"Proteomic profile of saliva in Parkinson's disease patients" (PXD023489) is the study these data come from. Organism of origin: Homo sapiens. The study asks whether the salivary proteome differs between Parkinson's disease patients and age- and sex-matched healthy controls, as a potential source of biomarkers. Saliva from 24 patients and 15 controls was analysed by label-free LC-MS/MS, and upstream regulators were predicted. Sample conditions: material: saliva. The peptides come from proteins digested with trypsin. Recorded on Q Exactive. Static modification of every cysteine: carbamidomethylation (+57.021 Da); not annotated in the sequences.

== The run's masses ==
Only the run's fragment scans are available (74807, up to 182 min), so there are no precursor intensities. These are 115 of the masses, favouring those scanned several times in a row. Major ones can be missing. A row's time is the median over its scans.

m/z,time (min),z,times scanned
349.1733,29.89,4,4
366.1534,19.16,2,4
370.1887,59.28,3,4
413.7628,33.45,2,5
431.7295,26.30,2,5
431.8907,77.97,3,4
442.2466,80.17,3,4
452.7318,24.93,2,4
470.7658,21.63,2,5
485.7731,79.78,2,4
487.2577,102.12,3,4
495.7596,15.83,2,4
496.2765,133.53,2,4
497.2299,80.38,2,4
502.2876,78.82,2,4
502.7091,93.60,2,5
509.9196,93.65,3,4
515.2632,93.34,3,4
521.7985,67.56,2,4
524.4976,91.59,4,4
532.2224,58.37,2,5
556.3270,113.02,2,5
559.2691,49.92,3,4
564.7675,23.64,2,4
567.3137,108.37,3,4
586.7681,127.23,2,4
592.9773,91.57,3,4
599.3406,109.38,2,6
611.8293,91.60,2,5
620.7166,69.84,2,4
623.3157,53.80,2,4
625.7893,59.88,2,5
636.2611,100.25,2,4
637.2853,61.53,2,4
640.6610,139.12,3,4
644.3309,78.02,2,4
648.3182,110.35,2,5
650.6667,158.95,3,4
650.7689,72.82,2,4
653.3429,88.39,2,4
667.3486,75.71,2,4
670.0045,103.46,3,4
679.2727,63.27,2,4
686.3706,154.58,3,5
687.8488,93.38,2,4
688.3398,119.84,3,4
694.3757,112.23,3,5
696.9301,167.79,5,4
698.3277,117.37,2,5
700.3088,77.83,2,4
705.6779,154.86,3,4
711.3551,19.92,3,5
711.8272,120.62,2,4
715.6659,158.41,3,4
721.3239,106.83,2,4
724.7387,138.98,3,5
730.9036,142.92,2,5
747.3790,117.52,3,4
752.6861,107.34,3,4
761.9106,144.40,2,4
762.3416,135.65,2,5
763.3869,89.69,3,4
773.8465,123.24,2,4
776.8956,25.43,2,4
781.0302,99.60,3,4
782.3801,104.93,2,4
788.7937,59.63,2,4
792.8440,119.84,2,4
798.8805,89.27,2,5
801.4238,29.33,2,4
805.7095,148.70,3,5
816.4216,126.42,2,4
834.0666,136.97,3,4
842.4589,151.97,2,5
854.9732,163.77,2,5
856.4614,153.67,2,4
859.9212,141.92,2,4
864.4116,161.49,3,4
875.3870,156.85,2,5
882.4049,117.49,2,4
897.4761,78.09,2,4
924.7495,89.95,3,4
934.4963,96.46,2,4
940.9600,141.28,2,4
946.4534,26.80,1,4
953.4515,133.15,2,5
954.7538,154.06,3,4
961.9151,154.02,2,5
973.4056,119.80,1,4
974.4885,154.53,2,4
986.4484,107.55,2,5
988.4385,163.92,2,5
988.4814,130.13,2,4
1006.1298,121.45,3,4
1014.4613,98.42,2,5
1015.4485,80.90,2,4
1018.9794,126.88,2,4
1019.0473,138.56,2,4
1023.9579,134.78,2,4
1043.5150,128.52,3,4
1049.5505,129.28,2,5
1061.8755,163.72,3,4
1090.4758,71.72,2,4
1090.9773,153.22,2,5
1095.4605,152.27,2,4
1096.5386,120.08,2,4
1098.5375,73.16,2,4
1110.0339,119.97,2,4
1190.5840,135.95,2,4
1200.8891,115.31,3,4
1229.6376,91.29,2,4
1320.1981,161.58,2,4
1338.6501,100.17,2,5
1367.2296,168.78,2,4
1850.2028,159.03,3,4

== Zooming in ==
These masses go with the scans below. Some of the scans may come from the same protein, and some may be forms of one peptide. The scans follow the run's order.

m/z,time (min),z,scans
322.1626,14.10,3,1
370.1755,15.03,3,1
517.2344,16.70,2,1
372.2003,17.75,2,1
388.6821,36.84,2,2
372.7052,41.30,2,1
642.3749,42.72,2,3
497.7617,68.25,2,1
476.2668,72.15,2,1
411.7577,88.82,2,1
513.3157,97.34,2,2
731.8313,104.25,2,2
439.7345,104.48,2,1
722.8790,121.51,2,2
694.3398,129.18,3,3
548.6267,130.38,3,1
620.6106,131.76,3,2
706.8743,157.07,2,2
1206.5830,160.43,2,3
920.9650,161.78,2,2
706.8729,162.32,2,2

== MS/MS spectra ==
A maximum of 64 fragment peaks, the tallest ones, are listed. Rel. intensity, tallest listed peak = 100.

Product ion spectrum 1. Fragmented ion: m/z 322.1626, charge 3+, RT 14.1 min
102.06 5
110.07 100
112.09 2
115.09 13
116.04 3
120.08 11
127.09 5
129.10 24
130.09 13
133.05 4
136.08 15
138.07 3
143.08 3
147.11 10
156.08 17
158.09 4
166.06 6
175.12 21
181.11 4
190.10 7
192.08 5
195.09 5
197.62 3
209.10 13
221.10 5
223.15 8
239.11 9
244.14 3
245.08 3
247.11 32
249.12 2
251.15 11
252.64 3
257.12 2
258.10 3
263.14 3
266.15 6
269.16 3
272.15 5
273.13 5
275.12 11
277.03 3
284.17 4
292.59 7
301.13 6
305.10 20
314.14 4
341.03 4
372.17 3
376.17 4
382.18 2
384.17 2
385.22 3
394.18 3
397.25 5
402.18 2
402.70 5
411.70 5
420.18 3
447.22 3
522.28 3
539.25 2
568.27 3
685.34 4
Likeliest peptide: AAHYHTHK
Confidence: secure, 99%
Not ruled out: nothing close
Ion assignments: 110.07 (H immonium), 115.09 (a2), 130.09 (y1-NH3), 143.08 (b2), 147.11 (y1), 252.64 (y4-H2O^2), 284.17 (y2), 372.17 (int(AHY)), 376.17 (int(HTH)), 385.22 (y3), 402.18 (int(YHT)), 402.70 (y6-H2O^2), 411.70 (y6^2), 447.22 (y7^2), 522.28 (y4), 685.34 (y5)

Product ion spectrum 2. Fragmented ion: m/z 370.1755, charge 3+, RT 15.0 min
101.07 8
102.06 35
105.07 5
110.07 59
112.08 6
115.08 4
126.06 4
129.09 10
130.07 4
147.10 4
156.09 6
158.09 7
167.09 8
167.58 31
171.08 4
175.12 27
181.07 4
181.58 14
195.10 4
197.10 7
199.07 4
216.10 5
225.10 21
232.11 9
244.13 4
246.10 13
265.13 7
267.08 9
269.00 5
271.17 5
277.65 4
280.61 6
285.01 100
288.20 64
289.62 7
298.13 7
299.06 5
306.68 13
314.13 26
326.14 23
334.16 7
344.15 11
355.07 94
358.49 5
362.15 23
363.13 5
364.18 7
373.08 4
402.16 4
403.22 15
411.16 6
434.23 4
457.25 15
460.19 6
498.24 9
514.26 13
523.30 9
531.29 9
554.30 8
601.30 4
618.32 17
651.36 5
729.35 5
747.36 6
Likeliest peptide: HSHESQDLR
Confidence: secure, 99%
Not ruled out: nothing close
Ion assignments: 101.07 (Q immonium), 102.06 (E immonium), 110.07 (H immonium), 158.09 (y1-NH3), 175.12 (y1), 181.58 (b3^2), 197.10 (a2), 225.10 (b2), 246.10 (b4^2), 271.17 (y2-NH3), 280.61 (b5-H2O^2), 288.20 (y2), 289.62 (b5^2), 334.16 (a3), 344.15 (b3-H2O), 362.15 (b3), 402.16 (b7-H2O^2), 411.16 (b7^2), 514.26 (y4-NH3), 531.29 (y4), 601.30 (y5-NH3), 618.32 (y5), 729.35 (y6-H2O), 747.36 (y6)

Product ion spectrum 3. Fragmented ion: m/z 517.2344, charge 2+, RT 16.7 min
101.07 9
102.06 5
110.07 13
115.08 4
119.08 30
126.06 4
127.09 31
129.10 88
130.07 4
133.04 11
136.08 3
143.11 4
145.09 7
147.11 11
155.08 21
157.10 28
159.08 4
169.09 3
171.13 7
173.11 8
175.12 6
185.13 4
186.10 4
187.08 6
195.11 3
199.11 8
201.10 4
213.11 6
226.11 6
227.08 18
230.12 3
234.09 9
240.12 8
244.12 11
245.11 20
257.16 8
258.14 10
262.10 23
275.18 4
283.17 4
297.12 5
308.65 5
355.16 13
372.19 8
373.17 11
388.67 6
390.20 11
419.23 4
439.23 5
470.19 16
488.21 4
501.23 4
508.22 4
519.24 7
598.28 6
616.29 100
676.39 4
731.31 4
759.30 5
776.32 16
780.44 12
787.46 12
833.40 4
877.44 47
Likeliest peptide: GVTCPEQDK
Confidence: secure, 99%
Not ruled out: nothing close
Ion assignments: 129.10 (a2), 133.04 (C(cam) immonium), 157.10 (b2), 245.11 (y2-NH3), 308.65 (y5^2), 355.16 (int(PEQ)), 372.19 (y3-H2O), 373.17 (y3-NH3), 388.67 (y6^2), 390.20 (y3), 470.19 (int(PEQD)), 501.23 (y4-H2O), 508.22 (prec-H2O^2), 519.24 (y4), 598.28 (y5-H2O), 616.29 (y5), 759.30 (y6-NH3), 776.32 (y6)

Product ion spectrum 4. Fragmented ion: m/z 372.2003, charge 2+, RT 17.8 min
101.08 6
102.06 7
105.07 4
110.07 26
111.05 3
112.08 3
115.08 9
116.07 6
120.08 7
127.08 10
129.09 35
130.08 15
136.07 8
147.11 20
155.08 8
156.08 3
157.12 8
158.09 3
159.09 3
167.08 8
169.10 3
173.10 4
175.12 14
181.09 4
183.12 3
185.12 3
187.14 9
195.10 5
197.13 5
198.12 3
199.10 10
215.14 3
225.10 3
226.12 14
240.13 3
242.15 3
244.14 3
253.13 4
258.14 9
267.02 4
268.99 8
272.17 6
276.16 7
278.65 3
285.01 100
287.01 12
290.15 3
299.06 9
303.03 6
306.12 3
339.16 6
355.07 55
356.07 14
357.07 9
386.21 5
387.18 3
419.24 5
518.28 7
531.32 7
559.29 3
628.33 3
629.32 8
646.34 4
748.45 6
Likeliest peptide: APGIEEK
Confidence: uncertain, 50%
Not ruled out: PAGIEEK, outside chance, 5%; another sequence or form, uncertain, 45%
These differ by one swap of neighbours.
Ion assignments (first sequence): 130.08 (y1-NH3), 169.10 (b2), 226.12 (b3), 258.14 (y2-H2O), 276.16 (y2), 518.28 (y4)

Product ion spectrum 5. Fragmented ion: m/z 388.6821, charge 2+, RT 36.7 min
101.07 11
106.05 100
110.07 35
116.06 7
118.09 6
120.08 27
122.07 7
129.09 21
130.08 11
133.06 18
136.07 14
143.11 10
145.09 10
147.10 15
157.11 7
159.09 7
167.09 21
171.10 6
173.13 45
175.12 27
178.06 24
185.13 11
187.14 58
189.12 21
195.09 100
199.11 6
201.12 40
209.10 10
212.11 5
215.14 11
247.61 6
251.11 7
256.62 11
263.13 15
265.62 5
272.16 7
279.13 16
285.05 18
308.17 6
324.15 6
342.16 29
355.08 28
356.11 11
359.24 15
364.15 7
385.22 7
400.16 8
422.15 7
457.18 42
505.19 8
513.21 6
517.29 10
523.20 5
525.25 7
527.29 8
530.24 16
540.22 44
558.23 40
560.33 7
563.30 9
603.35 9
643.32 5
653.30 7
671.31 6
Likeliest peptide: GHFDTLS
Confidence: probable, 95%
Not ruled out: nothing close
Ion assignments: 106.05 (y1), 110.07 (H immonium), 120.08 (F immonium), 167.09 (a2), 195.09 (b2), 201.12 (y2-H2O), 324.15 (b3-H2O), 342.16 (b3), 364.15 (int(FDT)), 400.16 (int(HFD)), 457.18 (b4), 530.24 (a5), 540.22 (b5-H2O), 558.23 (b5), 643.32 (a6), 653.30 (b6-H2O), 671.31 (b6)

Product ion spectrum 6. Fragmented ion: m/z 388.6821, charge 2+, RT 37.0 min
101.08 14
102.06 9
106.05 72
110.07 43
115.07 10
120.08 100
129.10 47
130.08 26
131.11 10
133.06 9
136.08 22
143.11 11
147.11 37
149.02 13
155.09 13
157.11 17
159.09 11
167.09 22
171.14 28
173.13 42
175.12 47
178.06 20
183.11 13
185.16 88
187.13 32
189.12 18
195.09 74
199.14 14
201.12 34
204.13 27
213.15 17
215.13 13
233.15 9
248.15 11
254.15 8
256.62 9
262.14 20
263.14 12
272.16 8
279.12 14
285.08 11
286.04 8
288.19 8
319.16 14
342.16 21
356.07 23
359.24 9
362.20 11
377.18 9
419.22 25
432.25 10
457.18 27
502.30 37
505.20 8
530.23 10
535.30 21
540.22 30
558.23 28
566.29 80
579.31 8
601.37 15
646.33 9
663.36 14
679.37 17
The same precursor as scan 5 and at about the same time. Shared peaks include scan 5's b2, b3, b4, b5 and y1.
Likeliest peptide: GHFDTLS
Confidence: probable, 95%
Not ruled out: nothing close
Ion assignments: 106.05 (y1), 110.07 (H immonium), 120.08 (F immonium), 195.09 (b2), 201.12 (y2-H2O), 342.16 (b3), 457.18 (b4), 540.22 (b5-H2O), 558.23 (b5)

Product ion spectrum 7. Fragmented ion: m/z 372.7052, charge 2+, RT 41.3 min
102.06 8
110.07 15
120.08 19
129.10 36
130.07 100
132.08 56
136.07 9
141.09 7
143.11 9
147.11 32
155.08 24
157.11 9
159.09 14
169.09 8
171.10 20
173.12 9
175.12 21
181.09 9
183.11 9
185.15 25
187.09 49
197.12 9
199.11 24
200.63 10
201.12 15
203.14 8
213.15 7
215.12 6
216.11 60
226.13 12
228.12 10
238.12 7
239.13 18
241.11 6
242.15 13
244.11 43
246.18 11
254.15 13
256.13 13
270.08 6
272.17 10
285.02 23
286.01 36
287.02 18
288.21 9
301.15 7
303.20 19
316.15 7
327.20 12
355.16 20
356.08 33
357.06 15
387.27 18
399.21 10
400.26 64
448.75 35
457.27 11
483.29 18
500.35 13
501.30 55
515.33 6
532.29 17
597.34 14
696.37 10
Likeliest peptide: GWTPGVK
Confidence: probable, 95%
Not ruled out: nothing close
Ion assignments: 147.11 (y1), 159.09 (W immonium), 200.63 (y4^2), 216.11 (a2), 242.15 (y5-H2O^2), 244.11 (b2), 246.18 (y2), 254.15 (int(PGV)), 303.20 (y3), 400.26 (y4), 483.29 (y5-H2O), 501.30 (y5)

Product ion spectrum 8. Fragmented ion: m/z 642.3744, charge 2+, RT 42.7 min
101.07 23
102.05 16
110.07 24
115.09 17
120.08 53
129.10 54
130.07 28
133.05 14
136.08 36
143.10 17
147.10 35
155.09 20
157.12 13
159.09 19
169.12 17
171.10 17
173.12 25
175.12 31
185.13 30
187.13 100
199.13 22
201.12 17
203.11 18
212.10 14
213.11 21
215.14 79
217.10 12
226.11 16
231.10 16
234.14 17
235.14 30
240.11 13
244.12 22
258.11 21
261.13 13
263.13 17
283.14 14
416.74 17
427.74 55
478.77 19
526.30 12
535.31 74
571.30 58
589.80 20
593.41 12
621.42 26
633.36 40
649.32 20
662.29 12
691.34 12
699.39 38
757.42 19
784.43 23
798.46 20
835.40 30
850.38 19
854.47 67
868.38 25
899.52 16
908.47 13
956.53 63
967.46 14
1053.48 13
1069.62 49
Likeliest peptide: TILGTVKPNANR
Confidence: secure, 99%
Not ruled out: nothing close
Ion assignments: 175.12 (y1), 215.14 (b2), 478.77 (y9^2), 526.30 (y10-H2O^2), 535.31 (y10^2), 571.30 (y5), 699.39 (y6), 798.46 (y7), 899.52 (y8), 956.53 (y9), 1069.62 (y10)

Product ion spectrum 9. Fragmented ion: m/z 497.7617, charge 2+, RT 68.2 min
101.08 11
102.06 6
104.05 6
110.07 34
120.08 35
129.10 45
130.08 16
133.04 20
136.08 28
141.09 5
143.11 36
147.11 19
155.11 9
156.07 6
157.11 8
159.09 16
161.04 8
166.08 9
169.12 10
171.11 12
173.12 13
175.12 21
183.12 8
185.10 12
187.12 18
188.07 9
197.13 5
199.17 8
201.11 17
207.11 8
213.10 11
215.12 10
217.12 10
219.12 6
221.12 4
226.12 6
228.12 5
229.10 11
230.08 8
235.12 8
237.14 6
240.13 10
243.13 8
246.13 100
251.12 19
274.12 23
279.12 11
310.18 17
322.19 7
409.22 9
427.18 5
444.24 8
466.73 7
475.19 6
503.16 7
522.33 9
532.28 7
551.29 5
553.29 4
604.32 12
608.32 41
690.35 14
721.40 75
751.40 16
Likeliest peptide: CIIGTQFR
Confidence: secure, 98%
Not ruled out: nothing close
Ion assignments: 120.08 (F immonium), 133.04 (a1), 157.11 (y1-H2O), 175.12 (y1), 246.13 (a2), 274.12 (b2), 322.19 (y2), 551.29 (y4), 608.32 (y5), 721.40 (y6)

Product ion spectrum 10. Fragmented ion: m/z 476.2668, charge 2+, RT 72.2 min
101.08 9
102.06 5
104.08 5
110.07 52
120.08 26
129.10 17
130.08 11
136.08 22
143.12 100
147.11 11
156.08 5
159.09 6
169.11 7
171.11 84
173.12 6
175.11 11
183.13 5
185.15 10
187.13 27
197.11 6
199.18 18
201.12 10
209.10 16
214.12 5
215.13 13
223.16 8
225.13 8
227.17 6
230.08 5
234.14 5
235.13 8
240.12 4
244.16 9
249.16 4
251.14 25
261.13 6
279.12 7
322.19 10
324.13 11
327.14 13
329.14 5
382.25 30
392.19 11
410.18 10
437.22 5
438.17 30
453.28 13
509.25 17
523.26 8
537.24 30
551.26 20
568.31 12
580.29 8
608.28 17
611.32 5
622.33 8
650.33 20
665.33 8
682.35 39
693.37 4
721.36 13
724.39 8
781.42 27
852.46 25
Likeliest peptide: VAVNDAHLL
Confidence: secure, 99%
Not ruled out: nothing close
Ion assignments: 110.07 (H immonium), 143.12 (a2), 171.11 (b2), 322.19 (int(AHL)), 324.13 (int(DAH)), 329.14 (int(VND)), 382.25 (y3), 437.22 (int(DAHL)), 438.17 (int(NDAH)), 453.28 (y4), 568.31 (y5), 665.33 (y6-NH3), 682.35 (y6), 781.42 (y7), 852.46 (y8)

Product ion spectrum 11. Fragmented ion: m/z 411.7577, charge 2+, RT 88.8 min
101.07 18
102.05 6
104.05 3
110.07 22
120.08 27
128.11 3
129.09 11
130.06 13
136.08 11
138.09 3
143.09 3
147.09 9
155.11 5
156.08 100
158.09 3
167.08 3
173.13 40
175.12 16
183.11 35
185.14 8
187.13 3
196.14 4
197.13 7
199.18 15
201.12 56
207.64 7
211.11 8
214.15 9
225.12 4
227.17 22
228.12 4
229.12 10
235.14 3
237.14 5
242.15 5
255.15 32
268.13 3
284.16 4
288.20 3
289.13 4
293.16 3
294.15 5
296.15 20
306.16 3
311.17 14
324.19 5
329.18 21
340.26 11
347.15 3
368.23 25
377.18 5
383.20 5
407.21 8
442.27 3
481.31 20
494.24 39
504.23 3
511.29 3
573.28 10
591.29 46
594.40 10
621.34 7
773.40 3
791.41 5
Likeliest peptide: EVLLLVH
Confidence: secure, 98%
Not ruled out: nothing close
Ion assignments: 102.05 (a1), 110.07 (H immonium), 156.08 (y1), 201.12 (a2), 229.12 (b2), 255.15 (y2), 324.19 (b3-H2O), 340.26 (int(LLL)), 368.23 (y3), 481.31 (y4), 594.40 (y5)

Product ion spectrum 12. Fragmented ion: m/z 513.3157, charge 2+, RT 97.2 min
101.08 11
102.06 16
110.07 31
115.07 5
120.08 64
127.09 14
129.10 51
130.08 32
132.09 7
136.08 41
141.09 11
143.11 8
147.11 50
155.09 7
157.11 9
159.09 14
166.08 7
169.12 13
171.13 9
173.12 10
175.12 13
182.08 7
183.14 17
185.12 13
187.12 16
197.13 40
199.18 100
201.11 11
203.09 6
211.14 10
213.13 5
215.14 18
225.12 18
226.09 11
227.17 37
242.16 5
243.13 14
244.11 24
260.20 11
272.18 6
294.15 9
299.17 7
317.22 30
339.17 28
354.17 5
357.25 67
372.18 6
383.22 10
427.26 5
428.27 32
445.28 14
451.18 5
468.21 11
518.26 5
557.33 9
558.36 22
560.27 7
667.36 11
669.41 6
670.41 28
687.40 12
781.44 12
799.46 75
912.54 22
Likeliest peptide: LLELEAPLK
Confidence: secure, 99%
Not ruled out: nothing close
Ion assignments: 102.06 (E immonium), 147.11 (y1), 199.18 (a2), 227.17 (b2), 260.20 (y2), 354.17 (int(ELE-H2O)), 357.25 (y3), 372.18 (int(ELE)), 557.33 (y5), 670.41 (y6), 781.44 (y7-H2O), 799.46 (y7), 912.54 (y8)

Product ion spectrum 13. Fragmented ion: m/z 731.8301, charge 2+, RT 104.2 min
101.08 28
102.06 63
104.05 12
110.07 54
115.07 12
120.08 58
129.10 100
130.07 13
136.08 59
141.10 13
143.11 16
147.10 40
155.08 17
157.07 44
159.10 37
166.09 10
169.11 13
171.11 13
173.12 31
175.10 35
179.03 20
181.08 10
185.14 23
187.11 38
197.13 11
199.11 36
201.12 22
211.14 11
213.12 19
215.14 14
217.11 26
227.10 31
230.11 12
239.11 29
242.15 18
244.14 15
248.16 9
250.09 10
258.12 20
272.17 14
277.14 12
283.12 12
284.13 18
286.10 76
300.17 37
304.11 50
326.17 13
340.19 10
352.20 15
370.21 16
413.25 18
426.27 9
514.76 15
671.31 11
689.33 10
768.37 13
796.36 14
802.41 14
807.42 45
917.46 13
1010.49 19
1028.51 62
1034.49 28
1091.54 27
Likeliest peptide: SSEMPELTSMHTL
Confidence: probable, 90%
Not ruled out: nothing close
Ion assignments: 104.05 (M immonium), 110.07 (H immonium), 215.14 (y2-H2O), 286.10 (b3-H2O), 304.11 (b3), 340.19 (int(PEL)), 352.20 (y3-H2O), 370.21 (y3), 514.76 (y9^2), 689.33 (y6), 802.41 (y7), 1010.49 (y9-H2O), 1028.51 (y9)

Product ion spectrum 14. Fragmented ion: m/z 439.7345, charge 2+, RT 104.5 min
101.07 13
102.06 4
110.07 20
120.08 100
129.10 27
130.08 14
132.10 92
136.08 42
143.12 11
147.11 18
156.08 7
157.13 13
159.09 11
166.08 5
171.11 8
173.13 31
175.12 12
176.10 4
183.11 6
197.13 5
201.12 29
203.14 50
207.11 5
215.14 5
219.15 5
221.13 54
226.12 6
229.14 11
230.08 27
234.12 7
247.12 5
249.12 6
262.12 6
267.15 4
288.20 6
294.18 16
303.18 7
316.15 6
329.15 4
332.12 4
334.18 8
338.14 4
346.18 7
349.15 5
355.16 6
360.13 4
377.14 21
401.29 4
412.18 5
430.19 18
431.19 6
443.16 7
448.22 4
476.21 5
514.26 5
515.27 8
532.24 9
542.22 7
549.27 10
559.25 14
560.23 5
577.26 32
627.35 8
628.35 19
Likeliest peptide: TVDNFVAL
Confidence: secure, 99%
Not ruled out: nothing close
Ion assignments: 120.08 (F immonium), 132.10 (y1), 143.12 (int(VA-CO)), 171.11 (int(VA)), 173.13 (a2), 183.11 (b2-H2O), 201.12 (b2), 203.14 (y2), 230.08 (int(DN)), 234.12 (int(NF-CO)), 262.12 (int(NF)), 316.15 (b3), 329.15 (int(VDN)), 377.14 (int(DNF)), 412.18 (b4-H2O), 430.19 (b4), 476.21 (int(VDNF)), 549.27 (a5), 559.25 (b5-H2O), 577.26 (b5)

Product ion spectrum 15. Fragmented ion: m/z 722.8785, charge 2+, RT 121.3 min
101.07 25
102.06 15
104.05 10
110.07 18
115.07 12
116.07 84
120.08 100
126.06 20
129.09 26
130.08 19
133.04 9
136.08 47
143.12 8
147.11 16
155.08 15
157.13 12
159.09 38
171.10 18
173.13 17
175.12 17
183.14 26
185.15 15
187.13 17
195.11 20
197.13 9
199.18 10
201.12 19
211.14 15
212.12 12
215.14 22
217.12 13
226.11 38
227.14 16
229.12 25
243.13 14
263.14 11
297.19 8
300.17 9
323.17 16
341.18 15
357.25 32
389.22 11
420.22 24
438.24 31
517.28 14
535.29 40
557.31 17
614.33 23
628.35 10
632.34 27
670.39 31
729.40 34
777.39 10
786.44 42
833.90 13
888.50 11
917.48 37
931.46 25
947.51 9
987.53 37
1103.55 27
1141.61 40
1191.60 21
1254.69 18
Likeliest peptide: IDIWMGGVSEPLK
Confidence: secure, 99%
Not ruled out: nothing close
Ion assignments: 102.06 (E immonium), 104.05 (M immonium), 147.11 (y1), 201.12 (a2), 229.12 (b2), 357.25 (y3), 729.40 (y7), 786.44 (y8), 917.48 (y9), 1103.55 (y10)

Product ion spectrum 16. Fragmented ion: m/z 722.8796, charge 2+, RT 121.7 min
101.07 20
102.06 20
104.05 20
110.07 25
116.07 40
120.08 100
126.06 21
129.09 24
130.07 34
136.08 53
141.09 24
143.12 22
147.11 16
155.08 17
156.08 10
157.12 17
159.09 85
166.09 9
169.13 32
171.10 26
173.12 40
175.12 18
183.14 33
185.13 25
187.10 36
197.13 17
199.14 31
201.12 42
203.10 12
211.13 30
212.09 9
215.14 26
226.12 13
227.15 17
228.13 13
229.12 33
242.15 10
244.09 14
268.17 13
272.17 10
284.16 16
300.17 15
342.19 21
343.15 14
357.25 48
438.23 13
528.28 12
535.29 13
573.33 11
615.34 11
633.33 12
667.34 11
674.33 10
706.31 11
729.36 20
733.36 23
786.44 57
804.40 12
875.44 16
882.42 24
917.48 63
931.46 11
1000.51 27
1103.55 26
Same precursor as scan 15 and at about the same time. Shared peaks include scan 15's b2, y1, y3, y8, y9 and y10.
Likeliest peptide: IDIWMGGVSEPLK
Confidence: secure, 99%
Not ruled out: nothing close
Ion assignments: 102.06 (E immonium), 104.05 (M immonium), 147.11 (y1), 159.09 (W immonium), 229.12 (b2), 357.25 (y3), 528.28 (b4), 573.33 (y5), 786.44 (y8), 917.48 (y9), 1103.55 (y10)

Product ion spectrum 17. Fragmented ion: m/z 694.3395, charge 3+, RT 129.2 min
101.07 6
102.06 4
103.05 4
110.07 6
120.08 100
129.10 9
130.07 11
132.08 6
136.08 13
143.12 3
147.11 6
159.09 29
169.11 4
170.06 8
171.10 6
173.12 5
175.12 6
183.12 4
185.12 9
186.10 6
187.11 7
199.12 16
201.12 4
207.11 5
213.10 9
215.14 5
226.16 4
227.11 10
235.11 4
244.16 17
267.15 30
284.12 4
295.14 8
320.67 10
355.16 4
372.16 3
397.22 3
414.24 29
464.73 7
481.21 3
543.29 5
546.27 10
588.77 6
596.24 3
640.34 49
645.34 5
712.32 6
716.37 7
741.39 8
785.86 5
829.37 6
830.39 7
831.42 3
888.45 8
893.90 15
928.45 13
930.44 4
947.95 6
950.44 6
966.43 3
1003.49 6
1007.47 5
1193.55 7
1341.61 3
Likeliest peptide: WGQLLDHDLDFTPEPAAR
Confidence: probable, 90%
Not ruled out: nothing close
Ion assignments: 101.07 (Q immonium), 102.06 (E immonium), 110.07 (H immonium), 120.08 (F immonium), 159.09 (W immonium), 175.12 (y1), 199.12 (y4-NH3^2), 320.67 (y6^2), 372.16 (b3), 397.22 (y4-NH3), 414.24 (y4), 481.21 (int(LDHD)), 543.29 (y5), 588.77 (b10-NH3^2), 640.34 (y6), 712.32 (b12-H2O^2), 741.39 (y7), 888.45 (y8), 1003.49 (y9), 1193.55 (b10)

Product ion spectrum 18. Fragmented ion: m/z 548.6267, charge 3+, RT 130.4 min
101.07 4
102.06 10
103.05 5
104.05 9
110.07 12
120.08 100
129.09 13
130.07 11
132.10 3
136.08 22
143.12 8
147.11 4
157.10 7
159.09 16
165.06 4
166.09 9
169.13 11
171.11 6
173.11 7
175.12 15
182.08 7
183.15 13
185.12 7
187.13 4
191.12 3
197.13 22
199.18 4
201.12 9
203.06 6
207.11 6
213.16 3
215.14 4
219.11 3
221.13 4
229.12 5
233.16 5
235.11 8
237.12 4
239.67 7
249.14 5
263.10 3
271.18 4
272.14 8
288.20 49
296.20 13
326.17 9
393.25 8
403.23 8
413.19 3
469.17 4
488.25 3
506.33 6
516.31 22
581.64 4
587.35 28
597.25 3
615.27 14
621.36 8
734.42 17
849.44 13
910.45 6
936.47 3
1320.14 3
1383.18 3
Likeliest peptide: PVVPIDSSDFALDIR
Confidence: secure, 99%
Not ruled out: nothing close
Ion assignments: 120.08 (F immonium), 169.13 (a2), 175.12 (y1), 191.12 (int(FA-CO)), 197.13 (b2), 203.06 (int(DS)), 219.11 (int(FA)), 229.12 (int(ID)), 235.11 (int(DF-CO)), 263.10 (int(DF)), 271.18 (y2-NH3), 288.20 (y2), 296.20 (b3), 326.17 (int(PID)), 393.25 (b4), 403.23 (y3), 506.33 (b5), 516.31 (y4), 587.35 (y5), 621.36 (b6), 734.42 (y6), 849.44 (y7), 910.45 (b9), 936.47 (y8)

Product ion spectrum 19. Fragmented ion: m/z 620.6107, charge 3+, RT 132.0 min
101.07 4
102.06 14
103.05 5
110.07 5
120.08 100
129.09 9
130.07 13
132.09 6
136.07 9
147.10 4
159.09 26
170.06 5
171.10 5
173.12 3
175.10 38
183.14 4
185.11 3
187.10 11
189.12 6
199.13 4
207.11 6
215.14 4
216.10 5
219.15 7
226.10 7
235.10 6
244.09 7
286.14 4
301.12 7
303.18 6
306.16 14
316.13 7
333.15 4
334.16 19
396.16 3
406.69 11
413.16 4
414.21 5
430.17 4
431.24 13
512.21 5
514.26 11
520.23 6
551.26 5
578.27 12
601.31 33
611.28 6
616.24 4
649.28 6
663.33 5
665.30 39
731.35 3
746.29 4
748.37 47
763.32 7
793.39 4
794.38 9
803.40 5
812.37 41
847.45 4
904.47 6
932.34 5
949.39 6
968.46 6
Likeliest peptide: FWWENEGVFSM(+15.99)QQR
Confidence: secure, 99%
Not ruled out: nothing close
Ion assignments: 101.07 (Q immonium), 102.06 (E immonium), 120.08 (F immonium), 159.09 (W immonium), 216.10 (int(EN-CO)), 244.09 (int(EN)), 303.18 (y2), 306.16 (a2), 316.13 (int(WE)), 333.15 (y5^2), 334.16 (b2), 406.69 (y6^2), 414.21 (y3-NH3), 430.17 (int(WEN)), 431.24 (y3), 520.23 (b3), 578.27 (y4), 601.31 (y5-CH4SO), 649.28 (b4), 665.30 (y5), 746.29 (b5-NH3), 748.37 (y6-CH4SO), 763.32 (b5), 812.37 (y6), 932.34 (b7-NH3), 949.39 (b7), 968.46 (y8)

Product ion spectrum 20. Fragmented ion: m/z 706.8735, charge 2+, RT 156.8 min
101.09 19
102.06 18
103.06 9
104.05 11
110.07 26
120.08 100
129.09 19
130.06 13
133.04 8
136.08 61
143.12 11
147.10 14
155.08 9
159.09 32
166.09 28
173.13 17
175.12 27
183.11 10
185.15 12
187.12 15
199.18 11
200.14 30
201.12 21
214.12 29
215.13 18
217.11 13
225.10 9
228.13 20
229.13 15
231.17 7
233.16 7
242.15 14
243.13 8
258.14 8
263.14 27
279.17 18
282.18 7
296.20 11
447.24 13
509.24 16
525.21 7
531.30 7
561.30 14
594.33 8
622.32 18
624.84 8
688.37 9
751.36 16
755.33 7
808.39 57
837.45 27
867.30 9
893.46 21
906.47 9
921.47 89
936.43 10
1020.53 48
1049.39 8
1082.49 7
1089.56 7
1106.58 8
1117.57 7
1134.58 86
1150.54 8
Likeliest peptide: LEEHLEGIVNIF
Confidence: secure, 99%
Not ruled out: nothing close
Ion assignments: 102.06 (E immonium), 110.07 (H immonium), 120.08 (F immonium), 166.09 (y1), 200.14 (int(NI-CO)), 214.12 (int(VN)), 228.13 (int(NI)), 243.13 (b2), 279.17 (y2), 509.24 (b4), 594.33 (a5), 622.32 (b5), 751.36 (b6), 808.39 (b7), 921.47 (b8), 1020.53 (b9), 1134.58 (b10)

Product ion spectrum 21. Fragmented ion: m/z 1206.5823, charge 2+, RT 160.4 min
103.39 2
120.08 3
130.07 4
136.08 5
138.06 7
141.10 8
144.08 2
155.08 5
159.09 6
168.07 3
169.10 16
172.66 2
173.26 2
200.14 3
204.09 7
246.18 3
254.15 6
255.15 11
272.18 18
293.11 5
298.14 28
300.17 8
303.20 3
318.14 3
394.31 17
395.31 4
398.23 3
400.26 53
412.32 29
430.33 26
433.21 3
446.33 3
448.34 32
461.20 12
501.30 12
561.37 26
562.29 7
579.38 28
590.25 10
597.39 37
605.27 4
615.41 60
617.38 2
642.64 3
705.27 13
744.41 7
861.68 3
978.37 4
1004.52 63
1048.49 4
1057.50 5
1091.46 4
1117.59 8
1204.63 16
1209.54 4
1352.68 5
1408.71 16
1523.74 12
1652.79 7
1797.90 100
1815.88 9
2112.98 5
Relative to scan 7, this peptide measures about 1667.75 Da heavier. Shared peaks include scan 7's y2, y3, y4 and y5.
Likeliest peptide: WLPAEYEDGFSLPYGWTPGVK
Confidence: secure, 99%
Not ruled out: nothing close
Ion assignments: 120.08 (F immonium), 136.08 (Y immonium), 159.09 (W immonium), 246.18 (y2), 254.15 (int(PGV)), 272.18 (a2), 298.14 (int(PAE)), 300.17 (b2), 303.20 (y3), 318.14 (int(PYG)), 400.26 (y4), 461.20 (int(PAEY)), 501.30 (y5), 590.25 (int(PAEYE)), 605.27 (int(PYGWT)), 705.27 (int(PAEYED)), 744.41 (y7), 1004.52 (y9), 1048.49 (y19-NH3^2), 1117.59 (y10), 1204.63 (y11), 1408.71 (y13), 1523.74 (y14), 1652.79 (y15), 1815.88 (y16), 2112.98 (y19)

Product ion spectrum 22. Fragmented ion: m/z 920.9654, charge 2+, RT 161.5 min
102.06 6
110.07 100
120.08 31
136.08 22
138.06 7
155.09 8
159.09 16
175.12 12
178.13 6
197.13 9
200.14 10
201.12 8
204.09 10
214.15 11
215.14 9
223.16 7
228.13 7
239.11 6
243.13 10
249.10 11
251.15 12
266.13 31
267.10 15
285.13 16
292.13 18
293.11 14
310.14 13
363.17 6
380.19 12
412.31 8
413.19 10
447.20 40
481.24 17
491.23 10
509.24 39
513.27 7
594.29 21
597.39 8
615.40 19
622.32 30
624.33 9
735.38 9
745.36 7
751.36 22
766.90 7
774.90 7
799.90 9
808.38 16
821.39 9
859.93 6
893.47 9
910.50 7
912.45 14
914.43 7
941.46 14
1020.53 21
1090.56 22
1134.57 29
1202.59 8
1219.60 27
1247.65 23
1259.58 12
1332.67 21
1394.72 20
Compared with scan 20, the neutral mass is about 428.18 Da heavier. The peaks in common include that scan's b2, b4, b5, b6, b7, b9 and b10.
Likeliest peptide: LEEHLEGIVNIFHQY
Confidence: secure, 99%
Not ruled out: nothing close
Ion assignments: 102.06 (E immonium), 110.07 (H immonium), 120.08 (F immonium), 136.08 (Y immonium), 200.14 (int(NI-CO)), 215.14 (a2), 228.13 (int(NI)), 243.13 (b2), 251.15 (int(HL)), 285.13 (int(FH)), 292.13 (y2-H2O), 293.11 (y2-NH3), 310.14 (y2), 380.19 (int(EHL)), 413.19 (int(FHQ)), 447.20 (y3), 481.24 (a4), 491.23 (b4-H2O), 509.24 (b4), 622.32 (b5), 624.33 (b11^2), 735.38 (y12^2), 751.36 (b6), 799.90 (y13^2), 808.38 (b7), 821.39 (y6), 912.45 (prec-NH3^2), 1020.53 (b9), 1090.56 (y9), 1134.57 (b10), 1202.59 (y10-NH3), 1219.60 (y10), 1247.65 (b11), 1332.67 (y11), 1394.72 (b12)

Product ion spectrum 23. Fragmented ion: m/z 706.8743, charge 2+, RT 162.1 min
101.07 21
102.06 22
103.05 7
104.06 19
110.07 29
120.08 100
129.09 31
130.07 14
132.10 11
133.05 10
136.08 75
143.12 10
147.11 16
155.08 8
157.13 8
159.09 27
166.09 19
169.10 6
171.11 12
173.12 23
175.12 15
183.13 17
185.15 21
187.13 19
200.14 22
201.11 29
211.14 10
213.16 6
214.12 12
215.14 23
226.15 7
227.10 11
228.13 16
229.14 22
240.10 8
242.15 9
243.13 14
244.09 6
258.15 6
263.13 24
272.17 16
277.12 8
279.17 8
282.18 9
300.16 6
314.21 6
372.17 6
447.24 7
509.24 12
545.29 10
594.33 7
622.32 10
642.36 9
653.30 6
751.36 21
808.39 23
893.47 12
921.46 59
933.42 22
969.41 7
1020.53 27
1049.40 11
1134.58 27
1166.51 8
The same precursor as scan 20, but 5 min later. Shared peaks include that scan's b5, b6, b7, b8, b9, b10, y1 and y2.
Likeliest peptide: LEEHLEGIVNIF
Confidence: secure, 99%
Not ruled out: nothing close
Ion assignments: 102.06 (E immonium), 110.07 (H immonium), 120.08 (F immonium), 166.09 (y1), 215.14 (a2), 243.13 (b2), 279.17 (y2), 300.16 (int(LEG)), 509.24 (b4), 622.32 (b5), 751.36 (b6), 808.39 (b7), 893.47 (a8), 921.46 (b8), 1020.53 (b9), 1134.58 (b10)

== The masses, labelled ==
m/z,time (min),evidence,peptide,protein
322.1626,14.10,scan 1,AAHYHTHK,S100A12
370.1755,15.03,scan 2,HSHESQDLR,HRG
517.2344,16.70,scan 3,GVTCPEQDK,MPO
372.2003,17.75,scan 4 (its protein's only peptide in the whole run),APGIEEK (only a guess),"LMTK3, if the peptide is right (rests on one peptide)"
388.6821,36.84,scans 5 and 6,GHFDTLS,S100A12
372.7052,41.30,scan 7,GWTPGVK,MPO
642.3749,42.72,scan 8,TILGTVKPNANR,LGALS3
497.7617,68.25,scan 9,CIIGTQFR,MPO
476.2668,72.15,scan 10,VAVNDAHLL,LGALS3
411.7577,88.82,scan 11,EVLLLVH,CEACAM5 (or a close relative)
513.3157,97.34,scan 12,LLELEAPLK,PPP1CA (or a close relative)
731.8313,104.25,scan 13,SSEMPELTSMHTL,MPO
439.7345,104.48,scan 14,TVDNFVAL,PPIB
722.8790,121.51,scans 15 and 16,IDIWMGGVSEPLK,MPO
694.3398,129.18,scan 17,WGQLLDHDLDFTPEPAAR,MPO
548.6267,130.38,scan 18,PVVPIDSSDFALDIR,PAM
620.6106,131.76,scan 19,FWWENEGVFSM(+15.99)QQR,MPO
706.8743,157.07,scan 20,LEEHLEGIVNIF,S100A12
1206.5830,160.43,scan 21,WLPAEYEDGFSLPYGWTPGVK,MPO
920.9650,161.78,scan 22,LEEHLEGIVNIFHQY,S100A12
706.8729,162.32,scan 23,LEEHLEGIVNIF,S100A12

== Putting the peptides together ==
- Scans 1, 5, 6, 20, 22 and 23: 4 peptides of Protein S100-A12 (S100A12, P80511). These scans cover residues 4-18, 23-29 and 84-91 of its 92 residues.
- Scans 3, 7, 9, 13, 15, 16, 17, 19 and 21: 8 peptides of Myeloperoxidase (MPO, P05164). These scans cover residues 164-172, 198-218, 255-272, 406-418, 640-652, 663-670 and 678-691 of its 745 residues.
- Scans 8 and 10: 2 peptides of Galectin-3 (LGALS3, P17931). These scans cover residues 133-144 and 211-219 of its 250 residues.